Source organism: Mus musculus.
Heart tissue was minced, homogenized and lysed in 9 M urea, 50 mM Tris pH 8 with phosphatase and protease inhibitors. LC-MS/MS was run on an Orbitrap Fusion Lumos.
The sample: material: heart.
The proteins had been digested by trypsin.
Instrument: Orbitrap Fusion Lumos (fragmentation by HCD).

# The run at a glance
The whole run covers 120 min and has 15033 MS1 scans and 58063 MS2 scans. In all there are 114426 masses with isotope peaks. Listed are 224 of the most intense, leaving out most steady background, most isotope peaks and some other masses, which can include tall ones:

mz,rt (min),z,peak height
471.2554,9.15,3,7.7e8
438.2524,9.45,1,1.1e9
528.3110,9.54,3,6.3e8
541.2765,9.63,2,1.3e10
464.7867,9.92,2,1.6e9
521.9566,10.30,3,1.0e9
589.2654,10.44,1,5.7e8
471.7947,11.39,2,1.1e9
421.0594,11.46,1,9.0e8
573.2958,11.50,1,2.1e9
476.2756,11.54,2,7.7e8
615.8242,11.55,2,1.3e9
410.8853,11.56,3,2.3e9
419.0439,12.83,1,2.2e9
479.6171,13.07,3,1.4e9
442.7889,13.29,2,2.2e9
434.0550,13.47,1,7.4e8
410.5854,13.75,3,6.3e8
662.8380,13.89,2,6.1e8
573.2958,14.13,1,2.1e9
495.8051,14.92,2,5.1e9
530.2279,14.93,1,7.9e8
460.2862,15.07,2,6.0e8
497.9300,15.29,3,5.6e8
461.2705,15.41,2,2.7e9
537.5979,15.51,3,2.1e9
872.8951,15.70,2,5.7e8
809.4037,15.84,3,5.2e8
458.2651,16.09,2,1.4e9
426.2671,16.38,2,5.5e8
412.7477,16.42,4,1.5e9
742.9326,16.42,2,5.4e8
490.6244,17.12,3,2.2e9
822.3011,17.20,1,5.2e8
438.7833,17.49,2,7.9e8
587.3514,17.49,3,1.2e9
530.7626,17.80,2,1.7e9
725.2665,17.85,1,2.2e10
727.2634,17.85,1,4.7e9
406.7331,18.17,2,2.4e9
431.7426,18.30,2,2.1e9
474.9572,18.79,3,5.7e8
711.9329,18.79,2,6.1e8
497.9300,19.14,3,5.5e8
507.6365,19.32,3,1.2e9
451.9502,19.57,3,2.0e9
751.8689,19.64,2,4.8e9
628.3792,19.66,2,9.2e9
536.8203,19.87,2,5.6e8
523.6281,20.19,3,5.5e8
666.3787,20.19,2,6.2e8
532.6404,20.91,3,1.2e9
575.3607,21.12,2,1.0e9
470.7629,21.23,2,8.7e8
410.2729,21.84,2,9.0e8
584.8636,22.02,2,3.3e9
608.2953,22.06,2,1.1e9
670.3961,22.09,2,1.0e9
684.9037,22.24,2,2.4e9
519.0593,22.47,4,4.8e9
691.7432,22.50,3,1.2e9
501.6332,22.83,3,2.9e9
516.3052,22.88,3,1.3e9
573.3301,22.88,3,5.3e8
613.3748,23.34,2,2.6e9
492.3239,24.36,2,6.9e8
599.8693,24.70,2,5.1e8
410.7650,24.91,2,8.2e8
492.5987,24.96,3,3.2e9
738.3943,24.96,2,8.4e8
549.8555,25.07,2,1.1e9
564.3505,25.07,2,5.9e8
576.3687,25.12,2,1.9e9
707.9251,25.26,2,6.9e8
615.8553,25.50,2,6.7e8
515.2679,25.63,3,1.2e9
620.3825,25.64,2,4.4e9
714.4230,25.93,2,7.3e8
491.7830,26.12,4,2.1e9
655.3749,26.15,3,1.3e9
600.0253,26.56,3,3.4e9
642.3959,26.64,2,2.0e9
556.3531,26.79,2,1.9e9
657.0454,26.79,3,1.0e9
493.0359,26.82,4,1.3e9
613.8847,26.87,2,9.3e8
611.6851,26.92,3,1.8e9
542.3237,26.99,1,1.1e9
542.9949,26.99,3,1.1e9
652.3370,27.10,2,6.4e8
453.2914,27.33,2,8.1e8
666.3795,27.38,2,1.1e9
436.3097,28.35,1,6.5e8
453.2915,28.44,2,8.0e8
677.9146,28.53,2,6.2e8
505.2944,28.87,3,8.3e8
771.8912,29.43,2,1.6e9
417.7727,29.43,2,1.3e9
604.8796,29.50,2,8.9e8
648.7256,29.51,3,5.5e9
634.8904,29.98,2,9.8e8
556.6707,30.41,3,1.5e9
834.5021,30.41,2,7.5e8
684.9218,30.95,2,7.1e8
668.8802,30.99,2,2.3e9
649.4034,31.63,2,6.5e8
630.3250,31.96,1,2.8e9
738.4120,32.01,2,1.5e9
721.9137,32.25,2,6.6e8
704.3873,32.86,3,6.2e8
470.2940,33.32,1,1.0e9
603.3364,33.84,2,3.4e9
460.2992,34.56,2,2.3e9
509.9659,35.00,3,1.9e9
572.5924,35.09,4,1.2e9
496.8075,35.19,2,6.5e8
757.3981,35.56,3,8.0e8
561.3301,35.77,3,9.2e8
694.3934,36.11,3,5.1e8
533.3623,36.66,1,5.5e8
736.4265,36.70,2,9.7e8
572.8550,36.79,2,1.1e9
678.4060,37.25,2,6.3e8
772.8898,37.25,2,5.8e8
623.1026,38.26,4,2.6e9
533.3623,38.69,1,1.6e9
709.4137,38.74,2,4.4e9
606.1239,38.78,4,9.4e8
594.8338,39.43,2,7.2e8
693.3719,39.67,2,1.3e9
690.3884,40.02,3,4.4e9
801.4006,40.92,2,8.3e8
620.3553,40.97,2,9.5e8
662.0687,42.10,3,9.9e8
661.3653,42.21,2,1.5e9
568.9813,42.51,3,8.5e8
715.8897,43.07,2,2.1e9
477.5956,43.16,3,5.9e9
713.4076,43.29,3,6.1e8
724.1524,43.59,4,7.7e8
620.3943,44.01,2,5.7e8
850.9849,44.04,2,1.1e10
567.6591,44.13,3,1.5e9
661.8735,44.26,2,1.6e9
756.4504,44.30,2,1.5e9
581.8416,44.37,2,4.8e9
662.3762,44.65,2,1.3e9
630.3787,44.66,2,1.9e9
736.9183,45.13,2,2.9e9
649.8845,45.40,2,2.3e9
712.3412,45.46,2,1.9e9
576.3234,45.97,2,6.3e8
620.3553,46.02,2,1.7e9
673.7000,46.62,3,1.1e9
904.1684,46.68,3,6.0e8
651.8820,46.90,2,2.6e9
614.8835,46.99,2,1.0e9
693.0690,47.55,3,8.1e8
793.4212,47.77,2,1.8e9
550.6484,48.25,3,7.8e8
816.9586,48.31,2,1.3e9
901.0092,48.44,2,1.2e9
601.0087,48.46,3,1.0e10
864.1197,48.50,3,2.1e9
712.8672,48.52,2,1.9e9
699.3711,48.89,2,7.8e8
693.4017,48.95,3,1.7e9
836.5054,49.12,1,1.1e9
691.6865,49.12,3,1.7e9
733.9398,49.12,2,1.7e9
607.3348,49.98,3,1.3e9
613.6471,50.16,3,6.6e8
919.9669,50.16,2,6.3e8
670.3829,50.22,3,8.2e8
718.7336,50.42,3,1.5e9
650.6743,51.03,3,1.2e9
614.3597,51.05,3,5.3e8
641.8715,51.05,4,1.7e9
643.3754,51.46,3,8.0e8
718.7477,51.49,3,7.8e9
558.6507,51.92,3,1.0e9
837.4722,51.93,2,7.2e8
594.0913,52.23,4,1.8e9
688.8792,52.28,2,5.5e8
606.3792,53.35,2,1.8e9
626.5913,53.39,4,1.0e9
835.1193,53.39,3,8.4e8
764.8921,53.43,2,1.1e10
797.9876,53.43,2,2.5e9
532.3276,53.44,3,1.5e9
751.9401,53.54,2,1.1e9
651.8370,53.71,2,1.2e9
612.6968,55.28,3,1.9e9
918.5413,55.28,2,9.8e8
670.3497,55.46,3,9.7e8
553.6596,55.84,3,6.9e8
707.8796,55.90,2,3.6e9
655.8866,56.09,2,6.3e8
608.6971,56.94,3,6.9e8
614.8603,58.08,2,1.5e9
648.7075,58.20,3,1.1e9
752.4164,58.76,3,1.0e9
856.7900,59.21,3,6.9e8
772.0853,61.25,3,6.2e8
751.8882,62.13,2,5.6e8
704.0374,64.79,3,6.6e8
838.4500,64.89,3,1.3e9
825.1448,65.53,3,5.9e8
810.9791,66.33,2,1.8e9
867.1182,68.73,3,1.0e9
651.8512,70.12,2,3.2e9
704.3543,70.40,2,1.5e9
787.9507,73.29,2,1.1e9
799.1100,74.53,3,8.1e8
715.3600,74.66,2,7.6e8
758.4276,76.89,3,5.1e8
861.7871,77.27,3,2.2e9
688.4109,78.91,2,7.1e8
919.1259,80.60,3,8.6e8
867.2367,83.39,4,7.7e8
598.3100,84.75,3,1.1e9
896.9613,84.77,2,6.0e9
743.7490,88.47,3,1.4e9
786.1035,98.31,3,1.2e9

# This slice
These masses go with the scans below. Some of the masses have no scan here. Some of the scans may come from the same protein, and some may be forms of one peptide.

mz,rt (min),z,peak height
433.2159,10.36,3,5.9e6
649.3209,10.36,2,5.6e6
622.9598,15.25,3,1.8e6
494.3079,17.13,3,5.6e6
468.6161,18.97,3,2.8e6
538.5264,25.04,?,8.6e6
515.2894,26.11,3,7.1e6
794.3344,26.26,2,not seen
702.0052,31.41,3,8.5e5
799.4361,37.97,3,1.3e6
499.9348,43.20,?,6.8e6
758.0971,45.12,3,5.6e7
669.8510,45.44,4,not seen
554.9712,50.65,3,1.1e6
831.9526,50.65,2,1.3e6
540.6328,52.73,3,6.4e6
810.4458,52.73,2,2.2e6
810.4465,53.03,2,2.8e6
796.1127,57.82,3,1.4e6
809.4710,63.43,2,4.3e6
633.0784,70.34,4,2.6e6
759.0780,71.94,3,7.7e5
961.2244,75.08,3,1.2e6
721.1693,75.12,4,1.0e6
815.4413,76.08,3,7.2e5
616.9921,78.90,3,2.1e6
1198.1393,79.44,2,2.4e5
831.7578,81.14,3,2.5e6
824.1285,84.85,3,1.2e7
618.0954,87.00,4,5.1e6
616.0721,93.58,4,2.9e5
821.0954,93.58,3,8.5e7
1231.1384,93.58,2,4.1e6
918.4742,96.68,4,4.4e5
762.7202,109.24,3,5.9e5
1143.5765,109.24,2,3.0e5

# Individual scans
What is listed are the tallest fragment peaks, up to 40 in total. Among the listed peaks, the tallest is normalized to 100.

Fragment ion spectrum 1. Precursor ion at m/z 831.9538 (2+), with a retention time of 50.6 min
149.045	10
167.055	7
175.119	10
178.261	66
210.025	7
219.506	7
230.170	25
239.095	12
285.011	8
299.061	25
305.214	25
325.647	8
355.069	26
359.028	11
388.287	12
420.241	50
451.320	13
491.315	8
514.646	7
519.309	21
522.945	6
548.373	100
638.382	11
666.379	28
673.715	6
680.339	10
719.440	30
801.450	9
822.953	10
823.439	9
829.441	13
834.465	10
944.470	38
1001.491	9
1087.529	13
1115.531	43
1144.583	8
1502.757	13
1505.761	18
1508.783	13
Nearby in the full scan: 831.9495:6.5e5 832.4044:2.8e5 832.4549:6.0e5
Matched peaks:
* 451.320 = y1 +K[TMTpro]
* 548.373 = y2 +P
* 719.440 = y4 +GN
* 834.465 = y5 +D
* 420.241 = b1 +[TMTpro]-D
* 519.309 = b2 +V
* 666.379 = b3 +F
* 829.441 = b4 +Y
* 944.470 = b5 +D
* 1001.491 = b6 +G
* 1115.531 = b7 +N
* 491.315 = a2
* 638.382 = a3
* 801.450 = a4
* 822.953 = precursor-18^2
* 823.439 = precursor-17^2
* 305.214 = intact tag
Best match: [TMTpro]-DVFYDGNPK[TMTpro]
Est. probability: 0.99

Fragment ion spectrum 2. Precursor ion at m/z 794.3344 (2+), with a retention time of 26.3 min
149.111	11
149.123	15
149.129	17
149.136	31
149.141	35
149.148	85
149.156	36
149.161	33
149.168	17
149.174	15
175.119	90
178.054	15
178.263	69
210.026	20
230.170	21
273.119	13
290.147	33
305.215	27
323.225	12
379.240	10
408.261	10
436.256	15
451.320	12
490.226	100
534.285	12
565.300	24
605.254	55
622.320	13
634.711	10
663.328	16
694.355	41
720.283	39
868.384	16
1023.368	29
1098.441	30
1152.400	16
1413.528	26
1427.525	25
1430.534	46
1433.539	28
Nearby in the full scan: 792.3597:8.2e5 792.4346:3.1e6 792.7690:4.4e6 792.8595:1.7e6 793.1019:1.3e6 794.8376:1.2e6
Matched peaks:
* 175.119 = y1 +R
* 290.147 = y2 +D
* 490.226 = y4 +AE
* 605.254 = y5 +D
* 720.283 = y6 +D
* 1023.368 = y9 +GMD
* 436.256 = b1 +[TMTpro]-M
* 565.300 = b2 +E
* 622.320 = b3 +G
* 868.384 = b5 +MD
* 1098.441 = b7 +DD
* 273.119 = y2-17
* 408.261 = a1
* 305.215 = intact tag
Best match: [TMTpro]-MEGMDDDAEDR
Est. probability: 0.99

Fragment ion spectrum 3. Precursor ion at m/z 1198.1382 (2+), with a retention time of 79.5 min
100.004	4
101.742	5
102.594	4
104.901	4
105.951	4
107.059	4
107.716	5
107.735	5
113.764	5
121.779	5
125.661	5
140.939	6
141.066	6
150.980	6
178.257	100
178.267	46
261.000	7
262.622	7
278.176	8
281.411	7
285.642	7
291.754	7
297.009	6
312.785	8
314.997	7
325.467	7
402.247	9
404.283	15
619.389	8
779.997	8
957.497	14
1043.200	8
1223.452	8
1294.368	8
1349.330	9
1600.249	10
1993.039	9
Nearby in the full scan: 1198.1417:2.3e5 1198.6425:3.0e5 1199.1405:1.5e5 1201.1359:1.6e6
Matched peaks:
* 402.247 = y3 +QVR
* 957.497 = y8
* 404.283 = b1 +[TMTpro]-V
Best match: [TMTpro]-VAASC[Carbamidomethyl]GAIQYIPTELDQVR
Est. probability: 0.60

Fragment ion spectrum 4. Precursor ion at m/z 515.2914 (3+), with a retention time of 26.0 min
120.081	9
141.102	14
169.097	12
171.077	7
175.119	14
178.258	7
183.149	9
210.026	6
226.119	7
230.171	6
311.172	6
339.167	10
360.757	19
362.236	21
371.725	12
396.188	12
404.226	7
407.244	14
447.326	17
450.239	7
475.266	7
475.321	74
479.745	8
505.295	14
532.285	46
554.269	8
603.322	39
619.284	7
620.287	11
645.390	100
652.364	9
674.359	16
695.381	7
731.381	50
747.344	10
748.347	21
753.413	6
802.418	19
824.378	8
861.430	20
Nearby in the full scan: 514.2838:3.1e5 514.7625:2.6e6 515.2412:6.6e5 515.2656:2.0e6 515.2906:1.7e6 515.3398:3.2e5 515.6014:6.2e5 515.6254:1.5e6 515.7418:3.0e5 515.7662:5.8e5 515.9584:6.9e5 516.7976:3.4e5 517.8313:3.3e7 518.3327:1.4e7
Matched peaks:
* 175.119 = y1 +R
* 404.226 = y4 +TGA
* 475.266 = y5 +A
* 532.285 = y6 +G
* 603.322 = y7 +A
* 674.359 = y8 +A
* 731.381 = y9 +G
* 802.418 = y10 +A
* 450.239 = y11^2 +P
* 362.236 = b1 +[TMTpro]-G
* 475.321 = b2 +I
* 645.390 = b4 +P[Oxidation]G
* 447.326 = a2
* 141.102 = internal PA-28
* 169.097 = internal PA
* 171.077 = internal P[Oxidation]G
* 226.119 = internal GPA
* 339.167 = internal P[Oxidation]GPA
* 396.188 = internal P[Oxidation]GPAG
Best match: [TMTpro]-GIP[Oxidation]GPAGAAGATGAR
Est. probability: 0.75

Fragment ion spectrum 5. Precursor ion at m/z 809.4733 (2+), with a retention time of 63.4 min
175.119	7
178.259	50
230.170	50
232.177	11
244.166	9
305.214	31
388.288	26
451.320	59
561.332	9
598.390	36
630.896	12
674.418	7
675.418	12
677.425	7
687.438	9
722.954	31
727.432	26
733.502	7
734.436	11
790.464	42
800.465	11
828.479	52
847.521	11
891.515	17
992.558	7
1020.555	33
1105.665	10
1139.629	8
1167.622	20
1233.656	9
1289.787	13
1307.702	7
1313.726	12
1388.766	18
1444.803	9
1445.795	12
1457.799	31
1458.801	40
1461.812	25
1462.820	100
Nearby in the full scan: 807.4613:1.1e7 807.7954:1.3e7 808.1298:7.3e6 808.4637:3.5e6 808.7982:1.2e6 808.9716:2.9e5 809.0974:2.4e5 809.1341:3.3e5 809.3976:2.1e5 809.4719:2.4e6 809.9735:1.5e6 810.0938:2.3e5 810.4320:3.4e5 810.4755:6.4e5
Matched peaks:
* 451.320 = y1 +K[TMTpro]
* 598.390 = y2 +F
* 727.432 = y3 +E
* 828.479 = y4 +T
* 790.464 = b3 +[TMTpro]-WWL
* 891.515 = b4 +T
* 1020.555 = b5 +E
* 1167.622 = b6 +F
* 992.558 = a5
* 1139.629 = a6
* 800.465 = precursor-18^2
* 305.214 = intact tag
Best match: [TMTpro]-WWLTEFK[TMTpro]
Est. probability: 0.50

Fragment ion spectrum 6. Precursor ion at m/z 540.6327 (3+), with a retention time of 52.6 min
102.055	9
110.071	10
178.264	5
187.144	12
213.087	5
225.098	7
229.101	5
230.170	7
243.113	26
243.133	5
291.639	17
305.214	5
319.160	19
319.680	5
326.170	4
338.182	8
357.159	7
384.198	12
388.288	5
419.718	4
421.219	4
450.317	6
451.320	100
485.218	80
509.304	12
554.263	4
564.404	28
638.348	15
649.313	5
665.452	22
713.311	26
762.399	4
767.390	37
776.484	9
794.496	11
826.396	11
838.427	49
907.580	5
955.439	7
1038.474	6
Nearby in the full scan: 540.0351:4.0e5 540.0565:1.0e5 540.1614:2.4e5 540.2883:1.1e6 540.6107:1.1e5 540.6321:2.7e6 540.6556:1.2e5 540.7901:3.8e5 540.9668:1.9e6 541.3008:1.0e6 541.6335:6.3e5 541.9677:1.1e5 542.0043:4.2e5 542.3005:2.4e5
Matched peaks:
* 451.320 = y1 +K[TMTpro]
* 564.404 = y2 +L
* 665.452 = y3 +T
* 794.496 = y4 +E
* 907.580 = y5 +L
* 225.098 = b2 +HS
* 338.182 = b3 +L
* 485.218 = b4 +M[Oxidation]
* 243.113 = b4^2
* 291.639 = b5^2 +P
* 713.311 = b6 +M
* 357.159 = b6^2
* 826.396 = b7 +L
* 955.439 = b8 +E
* 776.484 = y4-18
* 421.219 = b4-64
* 649.313 = b6-64
* 762.399 = b7-64
* 1038.474 = b9-18
* 229.101 = internal PM
* 243.133 = internal LE
* 102.055 = immonium E
* 110.071 = immonium H
* 305.214 = intact tag
Best match: HSLM[Oxidation]PMLETLK[TMTpro]
Est. probability: 0.99

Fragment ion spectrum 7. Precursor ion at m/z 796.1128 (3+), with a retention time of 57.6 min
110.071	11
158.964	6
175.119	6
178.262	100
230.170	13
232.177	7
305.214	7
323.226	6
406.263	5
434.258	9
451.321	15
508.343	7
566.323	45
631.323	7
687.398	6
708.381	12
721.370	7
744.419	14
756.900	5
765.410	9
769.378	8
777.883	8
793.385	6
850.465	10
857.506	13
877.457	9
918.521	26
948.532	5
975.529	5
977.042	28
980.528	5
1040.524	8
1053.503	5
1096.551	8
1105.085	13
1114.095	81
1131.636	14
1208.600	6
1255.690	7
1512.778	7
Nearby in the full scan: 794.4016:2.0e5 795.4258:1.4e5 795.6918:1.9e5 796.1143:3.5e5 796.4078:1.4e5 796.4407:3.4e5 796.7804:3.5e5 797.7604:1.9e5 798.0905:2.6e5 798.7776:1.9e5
Matched peaks:
* 175.119 = y1 +R
* 918.521 = y10
* 1131.636 = y12 +GR
* 566.323 = y12^2
* 765.410 = y16^2
* 850.465 = y18^2 +GL
* 948.532 = y20^2 +PV
* 977.042 = y21^2 +G
* 434.258 = b1 +[TMTpro]-E
* 687.398 = b4 +GPV
* 744.419 = b5 +G
* 857.506 = b6 +L
* 1255.690 = b10
* 1512.778 = y16-17
* 756.900 = y16-17^2
* 406.263 = a1
* 305.214 = intact tag
Best match: [TMTpro]-EGPVGLP[Oxidation]GIDGRPGPIGPAGPR
Est. probability: 0.35

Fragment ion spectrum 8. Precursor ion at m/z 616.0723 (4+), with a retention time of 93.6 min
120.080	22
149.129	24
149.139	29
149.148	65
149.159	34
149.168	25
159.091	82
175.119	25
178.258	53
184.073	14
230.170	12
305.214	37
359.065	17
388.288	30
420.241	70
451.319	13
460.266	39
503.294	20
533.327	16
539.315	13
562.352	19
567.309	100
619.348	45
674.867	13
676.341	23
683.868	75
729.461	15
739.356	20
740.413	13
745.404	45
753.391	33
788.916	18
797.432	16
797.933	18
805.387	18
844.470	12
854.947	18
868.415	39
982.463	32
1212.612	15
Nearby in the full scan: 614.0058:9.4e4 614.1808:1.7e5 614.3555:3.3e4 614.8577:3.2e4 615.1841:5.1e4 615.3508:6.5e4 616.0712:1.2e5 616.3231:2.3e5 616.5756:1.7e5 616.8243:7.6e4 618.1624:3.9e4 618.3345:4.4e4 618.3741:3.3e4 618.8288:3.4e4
Matched peaks:
* 175.119 = y1 +R
* 460.266 = y3 +WV
* 676.341 = y5 +TD
* 805.387 = y6 +E
* 619.348 = y7^2 +K[TMTpro]
* 683.868 = y8^2 +E
* 740.413 = y9^2 +L
* 797.432 = y10^2 +N
* 854.947 = y11^2 +D
* 420.241 = b1 +[TMTpro]-D
* 567.309 = b2 +F
* 753.391 = b3 +W
* 868.415 = b4 +D
* 982.463 = b5 +N
* 674.867 = y8-18^2
* 788.916 = y10-17^2
* 539.315 = a2
* 562.352 = internal EK[TMTpro]
* 120.080 = immonium F
* 159.091 = immonium W
* 305.214 = intact tag
* 797.933 = y10^2 13C
Best match: [TMTpro]-DFWDNLEK[TMTpro]ETDWVR
Est. probability: 0.99

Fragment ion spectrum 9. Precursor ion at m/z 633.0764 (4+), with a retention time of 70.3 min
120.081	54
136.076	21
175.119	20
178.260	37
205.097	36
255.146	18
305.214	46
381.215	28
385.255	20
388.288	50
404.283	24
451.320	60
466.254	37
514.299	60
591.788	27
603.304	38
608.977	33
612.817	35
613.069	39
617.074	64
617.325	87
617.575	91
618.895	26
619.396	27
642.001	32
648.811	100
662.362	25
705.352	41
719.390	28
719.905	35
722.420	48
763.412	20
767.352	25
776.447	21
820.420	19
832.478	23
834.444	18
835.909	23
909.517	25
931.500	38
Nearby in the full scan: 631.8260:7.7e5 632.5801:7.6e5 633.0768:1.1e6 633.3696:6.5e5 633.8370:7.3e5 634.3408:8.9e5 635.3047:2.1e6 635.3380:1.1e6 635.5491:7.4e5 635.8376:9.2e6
Matched peaks:
* 175.119 = y1 +R
* 385.255 = y3 +IP
* 514.299 = y4 +E
* 381.215 = b4^2
* 591.788 = b7^2 +EYE
* 648.811 = b8^2 +N
* 705.352 = b9^2 +L
* 835.909 = b11^2 +FN
* 255.146 = y2-17
* 909.517 = y8-64
* 617.074 = precursor-64^4
* 120.081 = immonium F
* 136.076 = immonium Y
* 305.214 = intact tag
* 617.325 = precursor-64^4 13C
* 617.575 = precursor-64^4 13C2
Best match: [TMTpro]-ARNDEYENLFNM[Oxidation]VVEIPR
Est. probability: 0.99

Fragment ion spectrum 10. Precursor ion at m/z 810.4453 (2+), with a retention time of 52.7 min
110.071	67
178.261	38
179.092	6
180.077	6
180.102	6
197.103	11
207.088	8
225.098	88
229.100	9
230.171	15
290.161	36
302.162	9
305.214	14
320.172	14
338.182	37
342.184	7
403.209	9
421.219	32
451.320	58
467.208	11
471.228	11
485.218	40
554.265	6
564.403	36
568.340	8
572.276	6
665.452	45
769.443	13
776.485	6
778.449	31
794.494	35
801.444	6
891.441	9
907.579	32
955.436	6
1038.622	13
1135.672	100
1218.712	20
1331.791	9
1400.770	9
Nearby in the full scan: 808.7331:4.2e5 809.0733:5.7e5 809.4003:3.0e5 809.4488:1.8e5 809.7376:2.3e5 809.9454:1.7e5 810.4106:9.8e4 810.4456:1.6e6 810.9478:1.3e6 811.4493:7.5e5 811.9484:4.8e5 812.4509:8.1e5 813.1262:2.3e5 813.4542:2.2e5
The same neutral mass as scan 6, at another charge and at about the same time. Shared peaks include that scan's b3, b4, b8, y1, y2, y3, y4 and y5.
Matched peaks:
* 451.320 = y1 +K[TMTpro]
* 564.403 = y2 +L
* 665.452 = y3 +T
* 794.494 = y4 +E
* 907.579 = y5 +L
* 1038.622 = y6 +M
* 1135.672 = y7 +P
* 568.340 = y7^2
* 225.098 = b2 +HS
* 338.182 = b3 +L
* 485.218 = b4 +M[Oxidation]
* 955.436 = b8
* 776.485 = y4-18
* 1218.712 = y8-64
* 1331.791 = y9-64
* 207.088 = b2-18
* 320.172 = b3-18
* 421.219 = b4-64
* 467.208 = b4-18
* 891.441 = b8-64
* 197.103 = a2
* 778.449 = precursor-64^2
* 801.444 = precursor-18^2
* 229.100 = internal PM
* 342.184 = internal PML
* 471.228 = internal PMLE
* 572.276 = internal PMLET
* 110.071 = immonium H
* 305.214 = intact tag
Best match: HSLM[Oxidation]PMLETLK[TMTpro]
Est. probability: 0.99

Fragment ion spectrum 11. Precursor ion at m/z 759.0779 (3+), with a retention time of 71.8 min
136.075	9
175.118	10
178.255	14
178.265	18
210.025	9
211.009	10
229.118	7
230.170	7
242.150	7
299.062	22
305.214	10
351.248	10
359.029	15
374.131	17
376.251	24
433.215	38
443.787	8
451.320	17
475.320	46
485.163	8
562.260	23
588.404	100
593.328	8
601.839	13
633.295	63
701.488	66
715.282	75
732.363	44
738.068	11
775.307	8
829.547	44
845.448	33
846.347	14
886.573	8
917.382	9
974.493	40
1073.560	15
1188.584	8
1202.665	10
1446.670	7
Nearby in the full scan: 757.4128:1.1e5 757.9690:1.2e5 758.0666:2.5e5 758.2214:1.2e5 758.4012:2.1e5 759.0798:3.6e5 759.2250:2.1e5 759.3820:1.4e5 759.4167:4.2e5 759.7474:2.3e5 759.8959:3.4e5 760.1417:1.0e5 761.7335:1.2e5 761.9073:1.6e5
Matched peaks:
* 175.118 = y1 +R
* 433.215 = y4 +GNS
* 562.260 = y5 +E
* 633.295 = y6 +A
* 732.363 = y7 +V
* 845.448 = y8 +L
* 974.493 = y9 +E
* 1073.560 = y10 +V
* 1188.584 = y11 +D
* 1446.670 = y14 +GSN
* 376.251 = b1 +[TMTpro]-A
* 475.320 = b2 +V
* 588.404 = b3 +L
* 701.488 = b4 +L
* 829.547 = b5 +Q
* 886.573 = b6 +G
* 1202.665 = b9 +SND
* 229.118 = internal VE
* 242.150 = internal LQ
* 374.131 = internal GSND
* 305.214 = intact tag
Best match: [TMTpro]-AVLLQGSNDVELVAEGNSR
Est. probability: 0.99

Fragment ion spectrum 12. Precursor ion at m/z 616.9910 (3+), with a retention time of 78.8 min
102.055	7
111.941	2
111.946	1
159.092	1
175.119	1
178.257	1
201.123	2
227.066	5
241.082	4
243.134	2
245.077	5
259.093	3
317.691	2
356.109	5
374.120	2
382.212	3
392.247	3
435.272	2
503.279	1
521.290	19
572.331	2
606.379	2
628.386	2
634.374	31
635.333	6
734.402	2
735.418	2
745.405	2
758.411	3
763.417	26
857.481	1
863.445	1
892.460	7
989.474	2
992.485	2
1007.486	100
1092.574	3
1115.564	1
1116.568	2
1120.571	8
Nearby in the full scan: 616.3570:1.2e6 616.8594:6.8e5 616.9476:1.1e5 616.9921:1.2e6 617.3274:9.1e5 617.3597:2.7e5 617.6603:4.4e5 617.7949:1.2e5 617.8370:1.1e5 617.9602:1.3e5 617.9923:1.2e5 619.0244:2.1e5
Matched peaks:
* 175.119 = y1 +R
* 435.272 = y3 +FL
* 572.331 = y4 +H
* 758.411 = y5 +W
* 857.481 = y6 +V
* 1115.564 = y8 +EE
* 521.290 = b2 +[TMTpro]-ES
* 635.333 = b3 +N
* 734.402 = b4 +V
* 863.445 = b5 +E
* 992.485 = b6 +E
* 503.279 = b2-18
* 102.055 = immonium E
* 159.092 = immonium W
* 1116.568 = y8 13C
Best match: [TMTpro]-ESNVEEVWHFLR
Est. probability: 0.98

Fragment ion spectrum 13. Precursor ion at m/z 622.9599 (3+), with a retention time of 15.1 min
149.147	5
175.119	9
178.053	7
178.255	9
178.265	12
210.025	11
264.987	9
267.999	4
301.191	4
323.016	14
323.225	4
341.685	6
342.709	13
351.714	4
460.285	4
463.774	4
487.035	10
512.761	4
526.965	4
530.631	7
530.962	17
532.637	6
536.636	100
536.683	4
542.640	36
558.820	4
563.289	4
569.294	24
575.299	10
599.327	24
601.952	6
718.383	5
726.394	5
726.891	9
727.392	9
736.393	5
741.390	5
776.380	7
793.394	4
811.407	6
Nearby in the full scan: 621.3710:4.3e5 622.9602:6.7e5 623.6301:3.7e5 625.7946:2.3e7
Matched peaks: nothing assigned
Best match: no reliable match

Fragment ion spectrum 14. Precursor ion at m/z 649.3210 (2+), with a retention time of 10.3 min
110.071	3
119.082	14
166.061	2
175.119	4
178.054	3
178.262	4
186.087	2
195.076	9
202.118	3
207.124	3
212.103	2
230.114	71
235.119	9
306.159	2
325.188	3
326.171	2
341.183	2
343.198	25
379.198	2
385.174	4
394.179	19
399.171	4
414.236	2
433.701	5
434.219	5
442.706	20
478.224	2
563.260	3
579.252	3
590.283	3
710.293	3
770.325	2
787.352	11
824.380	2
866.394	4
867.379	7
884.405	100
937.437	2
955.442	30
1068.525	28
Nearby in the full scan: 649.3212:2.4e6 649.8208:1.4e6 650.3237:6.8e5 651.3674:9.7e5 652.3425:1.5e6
Matched peaks:
* 175.119 = y1 +R
* 306.159 = y2 +M
* 434.219 = y3 +Q
* 563.260 = y4 +E
* 787.352 = y6 +HS
* 394.179 = y6^2
* 884.405 = y7 +P
* 442.706 = y7^2
* 955.442 = y8 +A
* 478.224 = y8^2
* 1068.525 = y9 +L
* 230.114 = b2 +TQ
* 343.198 = b3 +L
* 414.236 = b4 +A
* 770.325 = y6-17
* 385.174 = y6-18^2
* 866.394 = y7-18
* 867.379 = y7-17
* 433.701 = y7-18^2
* 937.437 = y8-18
* 590.283 = y10-17^2
* 212.103 = b2-18
* 325.188 = b3-18
* 326.171 = b3-17
* 202.118 = a2
* 207.124 = internal PH-28
* 235.119 = internal PH
* 579.252 = internal PHSEQ
* 710.293 = internal PHSEQM
* 110.071 = immonium H
Best match: TQLAPHSEQMR
Est. probability: 0.99

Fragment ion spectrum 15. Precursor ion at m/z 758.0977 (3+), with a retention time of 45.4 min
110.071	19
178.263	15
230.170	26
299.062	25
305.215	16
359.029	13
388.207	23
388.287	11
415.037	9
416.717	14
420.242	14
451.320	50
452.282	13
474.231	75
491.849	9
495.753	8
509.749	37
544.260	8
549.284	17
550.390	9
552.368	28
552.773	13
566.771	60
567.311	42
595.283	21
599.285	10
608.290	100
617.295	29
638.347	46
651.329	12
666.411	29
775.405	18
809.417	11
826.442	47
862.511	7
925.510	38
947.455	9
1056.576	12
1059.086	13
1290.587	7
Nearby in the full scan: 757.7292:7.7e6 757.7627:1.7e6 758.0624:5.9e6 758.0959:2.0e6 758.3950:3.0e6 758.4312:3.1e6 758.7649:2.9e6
Matched peaks:
* 451.320 = y1 +K[TMTpro]
* 550.390 = y2 +V
* 491.849 = y3^2 +K[TMTpro]
* 862.511 = y9^2
* 420.242 = b1 +[TMTpro]-D
* 549.284 = b2 +E
* 1290.587 = b8
* 305.215 = intact tag
Best match: [TMTpro]-DEPQSQWDK[TMTpro]VK[TMTpro]
Est. probability: 0.80

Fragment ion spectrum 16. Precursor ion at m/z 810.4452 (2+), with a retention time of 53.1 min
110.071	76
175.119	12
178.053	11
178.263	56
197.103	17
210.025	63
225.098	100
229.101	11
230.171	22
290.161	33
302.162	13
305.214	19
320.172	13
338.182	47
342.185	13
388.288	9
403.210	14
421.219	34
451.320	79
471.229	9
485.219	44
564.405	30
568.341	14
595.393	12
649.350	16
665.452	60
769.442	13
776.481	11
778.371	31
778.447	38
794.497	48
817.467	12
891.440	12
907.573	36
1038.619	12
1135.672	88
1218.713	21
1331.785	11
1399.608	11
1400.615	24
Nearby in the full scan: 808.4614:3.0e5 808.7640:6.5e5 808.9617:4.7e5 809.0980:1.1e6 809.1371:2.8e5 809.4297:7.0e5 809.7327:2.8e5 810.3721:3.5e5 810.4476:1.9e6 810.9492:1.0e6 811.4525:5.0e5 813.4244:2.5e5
Same precursor as scan 10 and at about the same time. The peaks in common include scan 10's y1, y2, y3, y4, y5, y6, y7 and y7^2.
Matched peaks:
* 451.320 = y1 +K[TMTpro]
* 564.405 = y2 +L
* 665.452 = y3 +T
* 794.497 = y4 +E
* 907.573 = y5 +L
* 1038.619 = y6 +M
* 1135.672 = y7 +P
* 568.341 = y7^2
* 225.098 = b2 +HS
* 338.182 = b3 +L
* 485.219 = b4 +M[Oxidation]
* 776.481 = y4-18
* 1218.713 = y8-64
* 1331.785 = y9-64
* 320.172 = b3-18
* 421.219 = b4-64
* 891.440 = b8-64
* 197.103 = a2
* 778.447 = precursor-64^2
* 229.101 = internal PM
* 342.185 = internal PML
* 471.229 = internal PMLE
* 110.071 = immonium H
* 305.214 = intact tag
Best match: HSLM[Oxidation]PMLETLK[TMTpro]
Est. probability: 0.99

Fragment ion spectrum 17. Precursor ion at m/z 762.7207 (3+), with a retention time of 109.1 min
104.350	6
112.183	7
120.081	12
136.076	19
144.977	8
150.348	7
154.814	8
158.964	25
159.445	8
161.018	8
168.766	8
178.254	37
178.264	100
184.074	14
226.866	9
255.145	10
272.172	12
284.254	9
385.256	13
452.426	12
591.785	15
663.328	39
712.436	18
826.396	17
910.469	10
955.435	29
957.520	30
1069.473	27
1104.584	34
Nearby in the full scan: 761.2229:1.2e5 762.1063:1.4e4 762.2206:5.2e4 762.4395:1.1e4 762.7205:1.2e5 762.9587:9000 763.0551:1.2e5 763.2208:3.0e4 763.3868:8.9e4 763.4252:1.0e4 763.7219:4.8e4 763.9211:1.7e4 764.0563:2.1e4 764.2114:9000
Matched peaks:
* 272.172 = y2 +PR
* 385.256 = y3 +I
* 712.436 = y6 +VVE
* 957.520 = y8 +NM
* 1104.584 = y9 +F
* 663.328 = b3 +[TMTpro]-NDE
* 826.396 = b4 +Y
* 955.435 = b5 +E
* 1069.473 = b6 +N
* 255.145 = y2-17
* 120.081 = immonium F
* 136.076 = immonium Y
Best match: [TMTpro]-NDEYENLFNMVVEIPR
Est. probability: 0.99

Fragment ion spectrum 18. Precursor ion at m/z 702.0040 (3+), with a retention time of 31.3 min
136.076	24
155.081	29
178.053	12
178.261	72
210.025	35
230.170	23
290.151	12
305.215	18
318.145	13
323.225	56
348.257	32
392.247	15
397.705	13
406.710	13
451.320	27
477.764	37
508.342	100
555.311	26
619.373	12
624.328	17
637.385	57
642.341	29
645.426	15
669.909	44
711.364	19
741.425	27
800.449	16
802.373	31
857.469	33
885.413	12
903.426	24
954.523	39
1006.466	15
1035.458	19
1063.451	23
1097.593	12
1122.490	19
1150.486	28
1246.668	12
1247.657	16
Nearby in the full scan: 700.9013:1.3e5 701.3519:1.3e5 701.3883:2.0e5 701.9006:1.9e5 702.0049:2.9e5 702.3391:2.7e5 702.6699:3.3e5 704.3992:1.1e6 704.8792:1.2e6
Matched peaks:
* 451.320 = y1 +K[TMTpro]
* 508.342 = y2 +G
* 637.385 = y3 +E
* 800.449 = y4 +Y
* 857.469 = y5 +G
* 954.523 = y6 +P
* 477.764 = y6^2
* 392.247 = b1 +[TMTpro]-S
* 555.311 = b2 +Y
* 642.341 = b3 +S
* 802.373 = b4 +C[Carbamidomethyl]
* 903.426 = b5 +T
* 1063.451 = b6 +C[Carbamidomethyl]
* 1150.486 = b7 +S
* 619.373 = y3-18
* 624.328 = b3-18
* 885.413 = b5-18
* 1035.458 = a6
* 1122.490 = a7
* 155.081 = internal PG
* 318.145 = internal PGY
* 136.076 = immonium Y
* 305.215 = intact tag
Best match: [TMTpro]-SYSC[Carbamidomethyl]TC[Carbamidomethyl]SPGYEGK[TMTpro]
Est. probability: 0.99

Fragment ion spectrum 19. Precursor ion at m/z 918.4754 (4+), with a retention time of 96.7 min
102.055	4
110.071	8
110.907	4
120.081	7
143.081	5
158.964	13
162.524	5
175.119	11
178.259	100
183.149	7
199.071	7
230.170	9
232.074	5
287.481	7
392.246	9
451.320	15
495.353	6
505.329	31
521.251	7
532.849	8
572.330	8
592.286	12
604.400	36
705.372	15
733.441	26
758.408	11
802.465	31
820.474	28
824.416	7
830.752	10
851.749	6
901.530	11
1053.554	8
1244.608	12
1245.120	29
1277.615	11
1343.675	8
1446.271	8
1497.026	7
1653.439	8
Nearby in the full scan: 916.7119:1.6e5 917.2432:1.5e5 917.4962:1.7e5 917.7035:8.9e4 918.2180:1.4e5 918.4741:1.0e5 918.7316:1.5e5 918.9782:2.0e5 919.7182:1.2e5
Matched peaks:
* 175.119 = y1 +R
* 572.330 = y4 +HFL
* 758.408 = y5 +W
* 1244.608 = y9
* 1343.675 = y10 +V
* 1053.554 = y14^2
* 392.246 = b1 +[TMTpro]-S
* 505.329 = b2 +L
* 604.400 = b3 +V
* 733.441 = b4 +E
* 820.474 = b5 +S
* 802.465 = b5-18
* 901.530 = b6-18
* 824.416 = internal M[Oxidation]N[Deamidated]K[TMTpro]E
* 102.055 = immonium E
* 110.071 = immonium H
* 120.081 = immonium F
Best match: [TMTpro]-SLVESVPTPSM[Oxidation]N[Deamidated]K[TMTpro]ESNVEEEVWHFLR with an M+2 precursor
Est. probability: 0.75
Runners-up: [TMTpro]-SLVESVPTPSM[Oxidation]NK[TMTpro]ESN[Deamidated]VEEEVWHFLR with an M+2 precursor (0.10)

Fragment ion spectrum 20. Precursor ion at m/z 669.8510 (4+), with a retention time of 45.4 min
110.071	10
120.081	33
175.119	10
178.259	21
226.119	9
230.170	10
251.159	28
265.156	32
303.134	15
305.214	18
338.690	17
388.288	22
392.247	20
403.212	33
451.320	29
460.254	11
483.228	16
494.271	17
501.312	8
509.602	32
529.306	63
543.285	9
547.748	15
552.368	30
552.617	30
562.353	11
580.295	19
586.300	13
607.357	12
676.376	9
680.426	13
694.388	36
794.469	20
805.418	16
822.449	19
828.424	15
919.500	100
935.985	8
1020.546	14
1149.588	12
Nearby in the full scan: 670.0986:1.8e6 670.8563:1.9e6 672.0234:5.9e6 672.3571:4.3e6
Matched peaks:
* 175.119 = y1 +R
* 494.271 = y4 +AFT
* 607.357 = y5 +L
* 694.388 = y6 +S
* 822.449 = y7 +Q
* 919.500 = y8 +P
* 460.254 = y8^2
* 1020.546 = y9 +T
* 1149.588 = y10 +E
* 935.985 = y13^2 +C[Carbamidomethyl]EK[TMTpro]
* 392.247 = b1 +[TMTpro]-S
* 529.306 = b2 +H
* 265.156 = b2^2
* 676.376 = b3 +F
* 338.690 = b3^2
* 805.418 = b4 +E
* 403.212 = b4^2
* 483.228 = b5^2 +C[Carbamidomethyl]
* 547.748 = b6^2 +E
* 509.602 = b7^3 +K[TMTpro]
* 828.424 = b8^2 +E
* 552.617 = b8^3
* 586.300 = b9^3 +T
* 501.312 = a2
* 226.119 = internal PQ
* 562.353 = internal EK[TMTpro]
* 110.071 = immonium H
* 120.081 = immonium F
* 305.214 = intact tag
Best match: [TMTpro]-SHFEC[Carbamidomethyl]EK[TMTpro]ETPQSLAFTR with an M+1 precursor
Est. probability: 0.99

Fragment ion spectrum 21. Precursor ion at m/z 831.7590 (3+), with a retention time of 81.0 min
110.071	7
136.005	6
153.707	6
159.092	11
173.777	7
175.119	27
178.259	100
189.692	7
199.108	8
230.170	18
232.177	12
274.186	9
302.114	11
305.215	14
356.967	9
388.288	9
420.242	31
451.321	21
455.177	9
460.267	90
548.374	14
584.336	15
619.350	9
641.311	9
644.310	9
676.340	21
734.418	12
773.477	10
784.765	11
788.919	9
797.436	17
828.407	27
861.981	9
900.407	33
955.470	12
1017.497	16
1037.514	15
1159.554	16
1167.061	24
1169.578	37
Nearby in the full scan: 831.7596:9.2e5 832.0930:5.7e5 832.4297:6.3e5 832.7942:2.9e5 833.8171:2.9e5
Against scan 8, the neutral mass is about 32.00 Da heavier. The peaks in common include scan 8's b1, y1, y3, y5, y7^2 and y10^2. Moved by the same mass: scan 8's b4 to 900.407.
Matched peaks:
* 175.119 = y1 +R
* 274.186 = y2 +V
* 460.267 = y3 +W
* 676.340 = y5 +TD
* 619.350 = y7^2 +K[TMTpro]E
* 797.436 = y10^2 +NLE
* 1037.514 = y13^2 +FW[Dioxidation]D
* 420.242 = b1 +[TMTpro]-D
* 900.407 = b4 +FW[Dioxidation]D
* 1017.497 = b11^2
* 788.919 = y10-17^2
* 955.470 = y12-17^2
* 302.114 = internal DW
* 159.092 = immonium W
* 305.215 = intact tag
Best match: [TMTpro]-DFW[Dioxidation]DNLEK[TMTpro]ETDWVR
Est. probability: 0.85

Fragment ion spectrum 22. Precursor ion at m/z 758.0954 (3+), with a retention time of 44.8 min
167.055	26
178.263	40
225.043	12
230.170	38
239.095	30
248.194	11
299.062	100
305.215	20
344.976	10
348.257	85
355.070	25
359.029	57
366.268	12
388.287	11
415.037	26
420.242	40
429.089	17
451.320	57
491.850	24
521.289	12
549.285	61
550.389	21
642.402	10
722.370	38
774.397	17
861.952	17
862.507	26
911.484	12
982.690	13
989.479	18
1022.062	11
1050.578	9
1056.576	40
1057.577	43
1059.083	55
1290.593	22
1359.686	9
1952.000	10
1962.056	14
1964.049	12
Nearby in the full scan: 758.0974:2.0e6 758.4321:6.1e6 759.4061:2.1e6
Matched peaks:
* 451.320 = y1 +K[TMTpro]
* 550.389 = y2 +V
* 982.690 = y3 +K[TMTpro]
* 491.850 = y3^2
* 642.402 = y5^2 +WD
* 862.507 = y9^2
* 420.242 = b1 +[TMTpro]-D
* 549.285 = b2 +E
* 774.397 = b4 +PQ
* 989.479 = b6 +SQ
* 1290.593 = b8 +WD
* 861.952 = b9^2 +K[TMTpro]
* 911.484 = b10^2 +V
* 521.289 = a2
* 305.215 = intact tag
Best match: [TMTpro]-DEPQSQWDK[TMTpro]VK[TMTpro]
Est. probability: 0.99

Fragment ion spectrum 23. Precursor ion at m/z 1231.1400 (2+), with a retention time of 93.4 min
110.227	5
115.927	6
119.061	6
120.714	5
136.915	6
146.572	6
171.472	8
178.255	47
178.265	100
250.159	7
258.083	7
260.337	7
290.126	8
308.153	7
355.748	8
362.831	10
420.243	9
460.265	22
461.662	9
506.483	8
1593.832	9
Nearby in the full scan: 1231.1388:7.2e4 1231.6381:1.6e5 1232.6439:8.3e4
Matched peaks:
* 460.265 = y3 +WVR
* 1593.832 = y10
* 420.243 = b1 +[TMTpro]-D
Best match: [TMTpro]-DFWDNLEK[TMTpro]ETDWVR
Est. probability: 0.60

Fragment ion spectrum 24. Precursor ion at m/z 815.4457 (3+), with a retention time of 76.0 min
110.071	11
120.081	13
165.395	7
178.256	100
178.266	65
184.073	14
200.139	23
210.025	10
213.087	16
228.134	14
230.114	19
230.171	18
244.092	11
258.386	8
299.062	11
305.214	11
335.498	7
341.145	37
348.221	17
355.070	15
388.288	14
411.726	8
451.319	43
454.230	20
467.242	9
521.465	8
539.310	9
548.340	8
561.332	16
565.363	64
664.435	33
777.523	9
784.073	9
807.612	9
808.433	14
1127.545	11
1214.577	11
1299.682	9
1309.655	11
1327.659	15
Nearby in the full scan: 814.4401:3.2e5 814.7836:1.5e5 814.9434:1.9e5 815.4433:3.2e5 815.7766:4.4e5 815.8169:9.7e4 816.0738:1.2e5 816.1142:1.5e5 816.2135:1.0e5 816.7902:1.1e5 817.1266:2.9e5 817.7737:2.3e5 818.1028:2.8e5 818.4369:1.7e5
Matched peaks:
* 451.319 = y1 +K[TMTpro]
* 565.363 = y2 +N
* 664.435 = y3 +V
* 777.523 = y4 +L
* 228.134 = b2 +NL
* 808.433 = b8
* 1127.545 = b11 +GFD
* 1214.577 = b12 +S
* 1327.659 = b13 +L
* 548.340 = y2-17
* 1309.655 = b13-18
* 200.139 = a2
* 341.145 = internal PDQ
* 454.230 = internal LPDQ
* 110.071 = immonium H
* 120.081 = immonium F
* 305.214 = intact tag
Best match: NLSLSGHVGFDSLPDQLVNK[TMTpro]
Est. probability: 0.90

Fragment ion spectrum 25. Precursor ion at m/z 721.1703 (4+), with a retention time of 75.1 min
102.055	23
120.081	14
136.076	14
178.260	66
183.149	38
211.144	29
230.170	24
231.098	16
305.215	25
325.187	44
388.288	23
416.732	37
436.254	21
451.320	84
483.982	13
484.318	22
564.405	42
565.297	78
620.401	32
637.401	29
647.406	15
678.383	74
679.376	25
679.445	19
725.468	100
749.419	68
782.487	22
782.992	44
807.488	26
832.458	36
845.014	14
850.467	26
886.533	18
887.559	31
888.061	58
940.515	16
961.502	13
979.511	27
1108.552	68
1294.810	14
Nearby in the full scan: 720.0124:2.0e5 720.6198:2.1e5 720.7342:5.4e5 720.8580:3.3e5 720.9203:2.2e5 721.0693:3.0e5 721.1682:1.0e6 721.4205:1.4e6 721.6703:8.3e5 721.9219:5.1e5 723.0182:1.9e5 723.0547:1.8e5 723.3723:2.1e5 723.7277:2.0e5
Matched peaks:
* 451.320 = y1 +K[TMTpro]
* 564.405 = y2 +I
* 807.488 = y4 +QD
* 620.401 = y5^2 +K[TMTpro]
* 725.468 = y7^2 +PI
* 483.982 = y7^3
* 782.487 = y8^2 +N
* 887.559 = y10^2 +PL
* 436.254 = b1 +[TMTpro]-M
* 565.297 = b2 +E
* 678.383 = b3 +I
* 749.419 = b4 +A
* 850.467 = b5 +T
* 979.511 = b6 +E
* 1108.552 = b7 +E
* 832.458 = b5-18
* 961.502 = b6-18
* 183.149 = internal PL-28
* 211.144 = internal PL
* 231.098 = internal TE
* 325.187 = internal PLN
* 886.533 = internal PIK[TMTpro]QD
* 102.055 = immonium E
* 305.215 = intact tag
* 484.318 = y7^3 13C
* 888.061 = y10^2 13C
Best match: [TMTpro]-MEIATEEPLNPIK[TMTpro]QDIK[TMTpro]
Est. probability: 0.99

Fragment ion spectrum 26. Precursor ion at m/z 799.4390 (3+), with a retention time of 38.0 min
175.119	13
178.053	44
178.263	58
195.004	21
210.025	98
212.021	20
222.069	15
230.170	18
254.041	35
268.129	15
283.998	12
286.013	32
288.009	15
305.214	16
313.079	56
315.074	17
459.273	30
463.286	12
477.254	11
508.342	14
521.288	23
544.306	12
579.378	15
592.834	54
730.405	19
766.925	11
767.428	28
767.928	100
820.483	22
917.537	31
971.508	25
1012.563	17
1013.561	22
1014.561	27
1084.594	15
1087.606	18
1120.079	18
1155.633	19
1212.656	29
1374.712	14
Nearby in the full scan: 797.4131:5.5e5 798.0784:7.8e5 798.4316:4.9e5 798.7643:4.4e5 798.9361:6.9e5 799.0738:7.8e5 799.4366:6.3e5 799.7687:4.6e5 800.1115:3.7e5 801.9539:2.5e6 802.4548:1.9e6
Matched peaks:
* 508.342 = y2 +GK[TMTpro]
* 579.378 = y3 +A
* 820.483 = y6 +P[Oxidation]GA
* 917.537 = y7 +P
* 459.273 = y7^2
* 1087.606 = y9 +P[Oxidation]G
* 544.306 = y9^2
* 592.834 = y10^2 +P
* 463.286 = b2 +[TMTpro]-TG
* 730.405 = b5 +PP[Oxidation]G
* 971.508 = b8 +PSG
* 1084.594 = b9 +I
* 1155.633 = b10 +A
* 1212.656 = b11 +G
* 268.129 = internal GPP[Oxidation]
* 305.214 = intact tag
Best match: [TMTpro]-TGPP[Oxidation]GPSGIAGPP[Oxidation]GPP[Oxidation]GAAGK[TMTpro]
Est. probability: 0.70

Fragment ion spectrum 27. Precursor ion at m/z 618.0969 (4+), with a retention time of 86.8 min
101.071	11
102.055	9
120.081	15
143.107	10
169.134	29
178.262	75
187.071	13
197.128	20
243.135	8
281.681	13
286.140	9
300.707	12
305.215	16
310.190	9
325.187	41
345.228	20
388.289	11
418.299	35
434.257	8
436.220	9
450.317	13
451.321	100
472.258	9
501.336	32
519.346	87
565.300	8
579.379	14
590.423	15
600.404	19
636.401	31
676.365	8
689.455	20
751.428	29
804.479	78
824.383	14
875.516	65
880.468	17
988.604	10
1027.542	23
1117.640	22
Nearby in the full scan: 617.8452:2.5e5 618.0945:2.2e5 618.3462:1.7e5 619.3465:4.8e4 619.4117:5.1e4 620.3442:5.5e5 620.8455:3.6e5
Matched peaks:
* 451.321 = y1 +K[TMTpro]
* 579.379 = y2 +Q
* 636.401 = y3 +G
* 751.428 = y4 +D
* 880.468 = y5 +E
* 1027.542 = y6 +F
* 676.365 = y9^2 +PVQ
* 418.299 = b1 +[TMTpro]-L
* 519.346 = b2 +T
* 689.455 = b4 +VA
* 804.479 = b5 +D
* 875.516 = b6 +A
* 988.604 = b7 +L
* 1117.640 = b8 +E
* 281.681 = y2-17^2
* 310.190 = y3-17^2
* 501.336 = b2-18
* 600.404 = b3-18
* 590.423 = a3
* 169.134 = internal PV-28
* 187.071 = internal AD
* 197.128 = internal PV
* 243.135 = internal LE
* 286.140 = internal VAD
* 325.187 = internal PVQ
* 472.258 = internal PVQF
* 101.071 = immonium Q
* 102.055 = immonium E
* 120.081 = immonium F
* 305.215 = intact tag
Best match: [TMTpro]-LTVADALEPVQFEDGQK[TMTpro] with an M+1 precursor
Est. probability: 0.90

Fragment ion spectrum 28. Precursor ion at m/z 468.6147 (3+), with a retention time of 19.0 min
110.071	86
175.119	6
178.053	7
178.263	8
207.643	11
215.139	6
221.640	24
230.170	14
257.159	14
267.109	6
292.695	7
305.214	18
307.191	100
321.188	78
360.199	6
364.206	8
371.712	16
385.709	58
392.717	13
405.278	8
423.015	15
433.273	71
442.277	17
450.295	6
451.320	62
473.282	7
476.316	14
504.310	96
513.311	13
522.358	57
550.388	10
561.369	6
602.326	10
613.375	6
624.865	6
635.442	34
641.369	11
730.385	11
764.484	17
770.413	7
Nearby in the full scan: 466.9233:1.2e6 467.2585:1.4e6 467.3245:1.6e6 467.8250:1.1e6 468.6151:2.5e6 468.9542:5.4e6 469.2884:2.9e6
Matched peaks:
* 175.119 = y1 +R
* 360.199 = y3 +QG
* 473.282 = y4 +L
* 602.326 = y5 +E
* 730.385 = y6 +Q
* 561.369 = b2 +QK[TMTpro]
* 305.214 = intact tag
Best match: QK[TMTpro]LQELQGR
Est. probability: 0.85

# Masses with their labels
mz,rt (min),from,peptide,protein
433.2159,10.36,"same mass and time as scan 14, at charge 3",TQLAPHSEQMR,Apoa1
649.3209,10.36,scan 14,TQLAPHSEQMR,Apoa1
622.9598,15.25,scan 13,unlabelled,-
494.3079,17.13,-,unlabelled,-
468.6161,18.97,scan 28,QK[TMTpro]LQELQGR,Apoa1
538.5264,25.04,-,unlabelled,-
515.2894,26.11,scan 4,[TMTpro]-GIP[Oxidation]GPAGAAGATGAR (uncertain),"Col1a2, if the peptide is right"
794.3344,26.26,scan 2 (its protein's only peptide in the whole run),[TMTpro]-MEGMDDDAEDR,Tjp2 (rests on one peptide)
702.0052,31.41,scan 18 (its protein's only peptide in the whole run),[TMTpro]-SYSC[Carbamidomethyl]TC[Carbamidomethyl]SPGYEGK[TMTpro],Proz (rests on one peptide)
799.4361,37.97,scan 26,[TMTpro]-TGPP[Oxidation]GPSGIAGPP[Oxidation]GPP[Oxidation]GAAGK[TMTpro] (uncertain),"Col1a2, if the peptide is right"
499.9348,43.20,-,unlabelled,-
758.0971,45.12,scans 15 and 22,[TMTpro]-DEPQSQWDK[TMTpro]VK[TMTpro],Apoa1
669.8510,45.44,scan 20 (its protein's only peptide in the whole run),[TMTpro]-SHFEC[Carbamidomethyl]EK[TMTpro]ETPQSLAFTR with an M+1 precursor,Tjp2 (rests on one peptide)
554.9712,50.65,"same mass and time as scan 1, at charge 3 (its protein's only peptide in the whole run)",[TMTpro]-DVFYDGNPK[TMTpro],Selenoo (rests on one peptide)
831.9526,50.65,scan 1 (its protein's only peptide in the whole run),[TMTpro]-DVFYDGNPK[TMTpro],Selenoo (rests on one peptide)
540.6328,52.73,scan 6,HSLM[Oxidation]PMLETLK[TMTpro],Apoa1
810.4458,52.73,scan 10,HSLM[Oxidation]PMLETLK[TMTpro],Apoa1
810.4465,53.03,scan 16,HSLM[Oxidation]PMLETLK[TMTpro],Apoa1
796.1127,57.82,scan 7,[TMTpro]-EGPVGLP[Oxidation]GIDGRPGPIGPAGPR (only a guess),"Col1a2, if the peptide is right"
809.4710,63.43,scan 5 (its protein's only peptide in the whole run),[TMTpro]-WWLTEFK[TMTpro] (uncertain),"Dnah9, if the peptide is right (rests on one peptide)"
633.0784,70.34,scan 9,[TMTpro]-ARNDEYENLFNM[Oxidation]VVEIPR,Ppa2
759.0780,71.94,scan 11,[TMTpro]-AVLLQGSNDVELVAEGNSR,Col1a2
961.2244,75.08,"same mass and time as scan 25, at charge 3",[TMTpro]-MEIATEEPLNPIK[TMTpro]QDIK[TMTpro],Ppa2
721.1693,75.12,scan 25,[TMTpro]-MEIATEEPLNPIK[TMTpro]QDIK[TMTpro],Ppa2
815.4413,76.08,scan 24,NLSLSGHVGFDSLPDQLVNK[TMTpro],Septin11
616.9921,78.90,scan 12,[TMTpro]-ESNVEEVWHFLR,a variant or close relative of Ppa2
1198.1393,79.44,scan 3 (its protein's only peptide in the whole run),[TMTpro]-VAASC[Carbamidomethyl]GAIQYIPTELDQVR (uncertain),"Eif3m, if the peptide is right (rests on one peptide)"
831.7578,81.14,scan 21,[TMTpro]-DFW[Dioxidation]DNLEK[TMTpro]ETDWVR,Apoa1
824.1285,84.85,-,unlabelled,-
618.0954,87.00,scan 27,[TMTpro]-LTVADALEPVQFEDGQK[TMTpro] with an M+1 precursor,Prkar1a
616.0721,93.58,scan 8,[TMTpro]-DFWDNLEK[TMTpro]ETDWVR,Apoa1
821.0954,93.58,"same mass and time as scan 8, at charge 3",[TMTpro]-DFWDNLEK[TMTpro]ETDWVR,Apoa1
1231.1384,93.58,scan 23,[TMTpro]-DFWDNLEK[TMTpro]ETDWVR (uncertain),"Apoa1, if the peptide is right"
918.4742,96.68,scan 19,[TMTpro]-SLVESVPTPSM[Oxidation]N[Deamidated]K[TMTpro]ESNVEEEVWHFLR with an M+2 precursor (uncertain),Ppa2
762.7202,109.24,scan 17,[TMTpro]-NDEYENLFNMVVEIPR,Ppa2
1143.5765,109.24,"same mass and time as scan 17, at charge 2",[TMTpro]-NDEYENLFNMVVEIPR,Ppa2

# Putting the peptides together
- Scans 2 and 20: 2 peptides of Tight junction protein 2 (Tjp2, Q9Z0U1). These scans cover residues 591-607 and 872-882 of its 1167 residues.
- Scans 6, 8, 10, 14, 16, 21, 22 and 28: 5 peptides of Apolipoprotein A-I (Apoa1, Q00623). These scans cover residues 25-35, 93-106, 155-163, 184-194 and 237-247 of its 264 residues. Scans 15 and 23 may belong here too.
- Scans 9, 12, 17, 19 and 25: 5 peptides of Inorganic pyrophosphatase 2, mitochondrial (Ppa2, Q91VM9) or of its close relatives.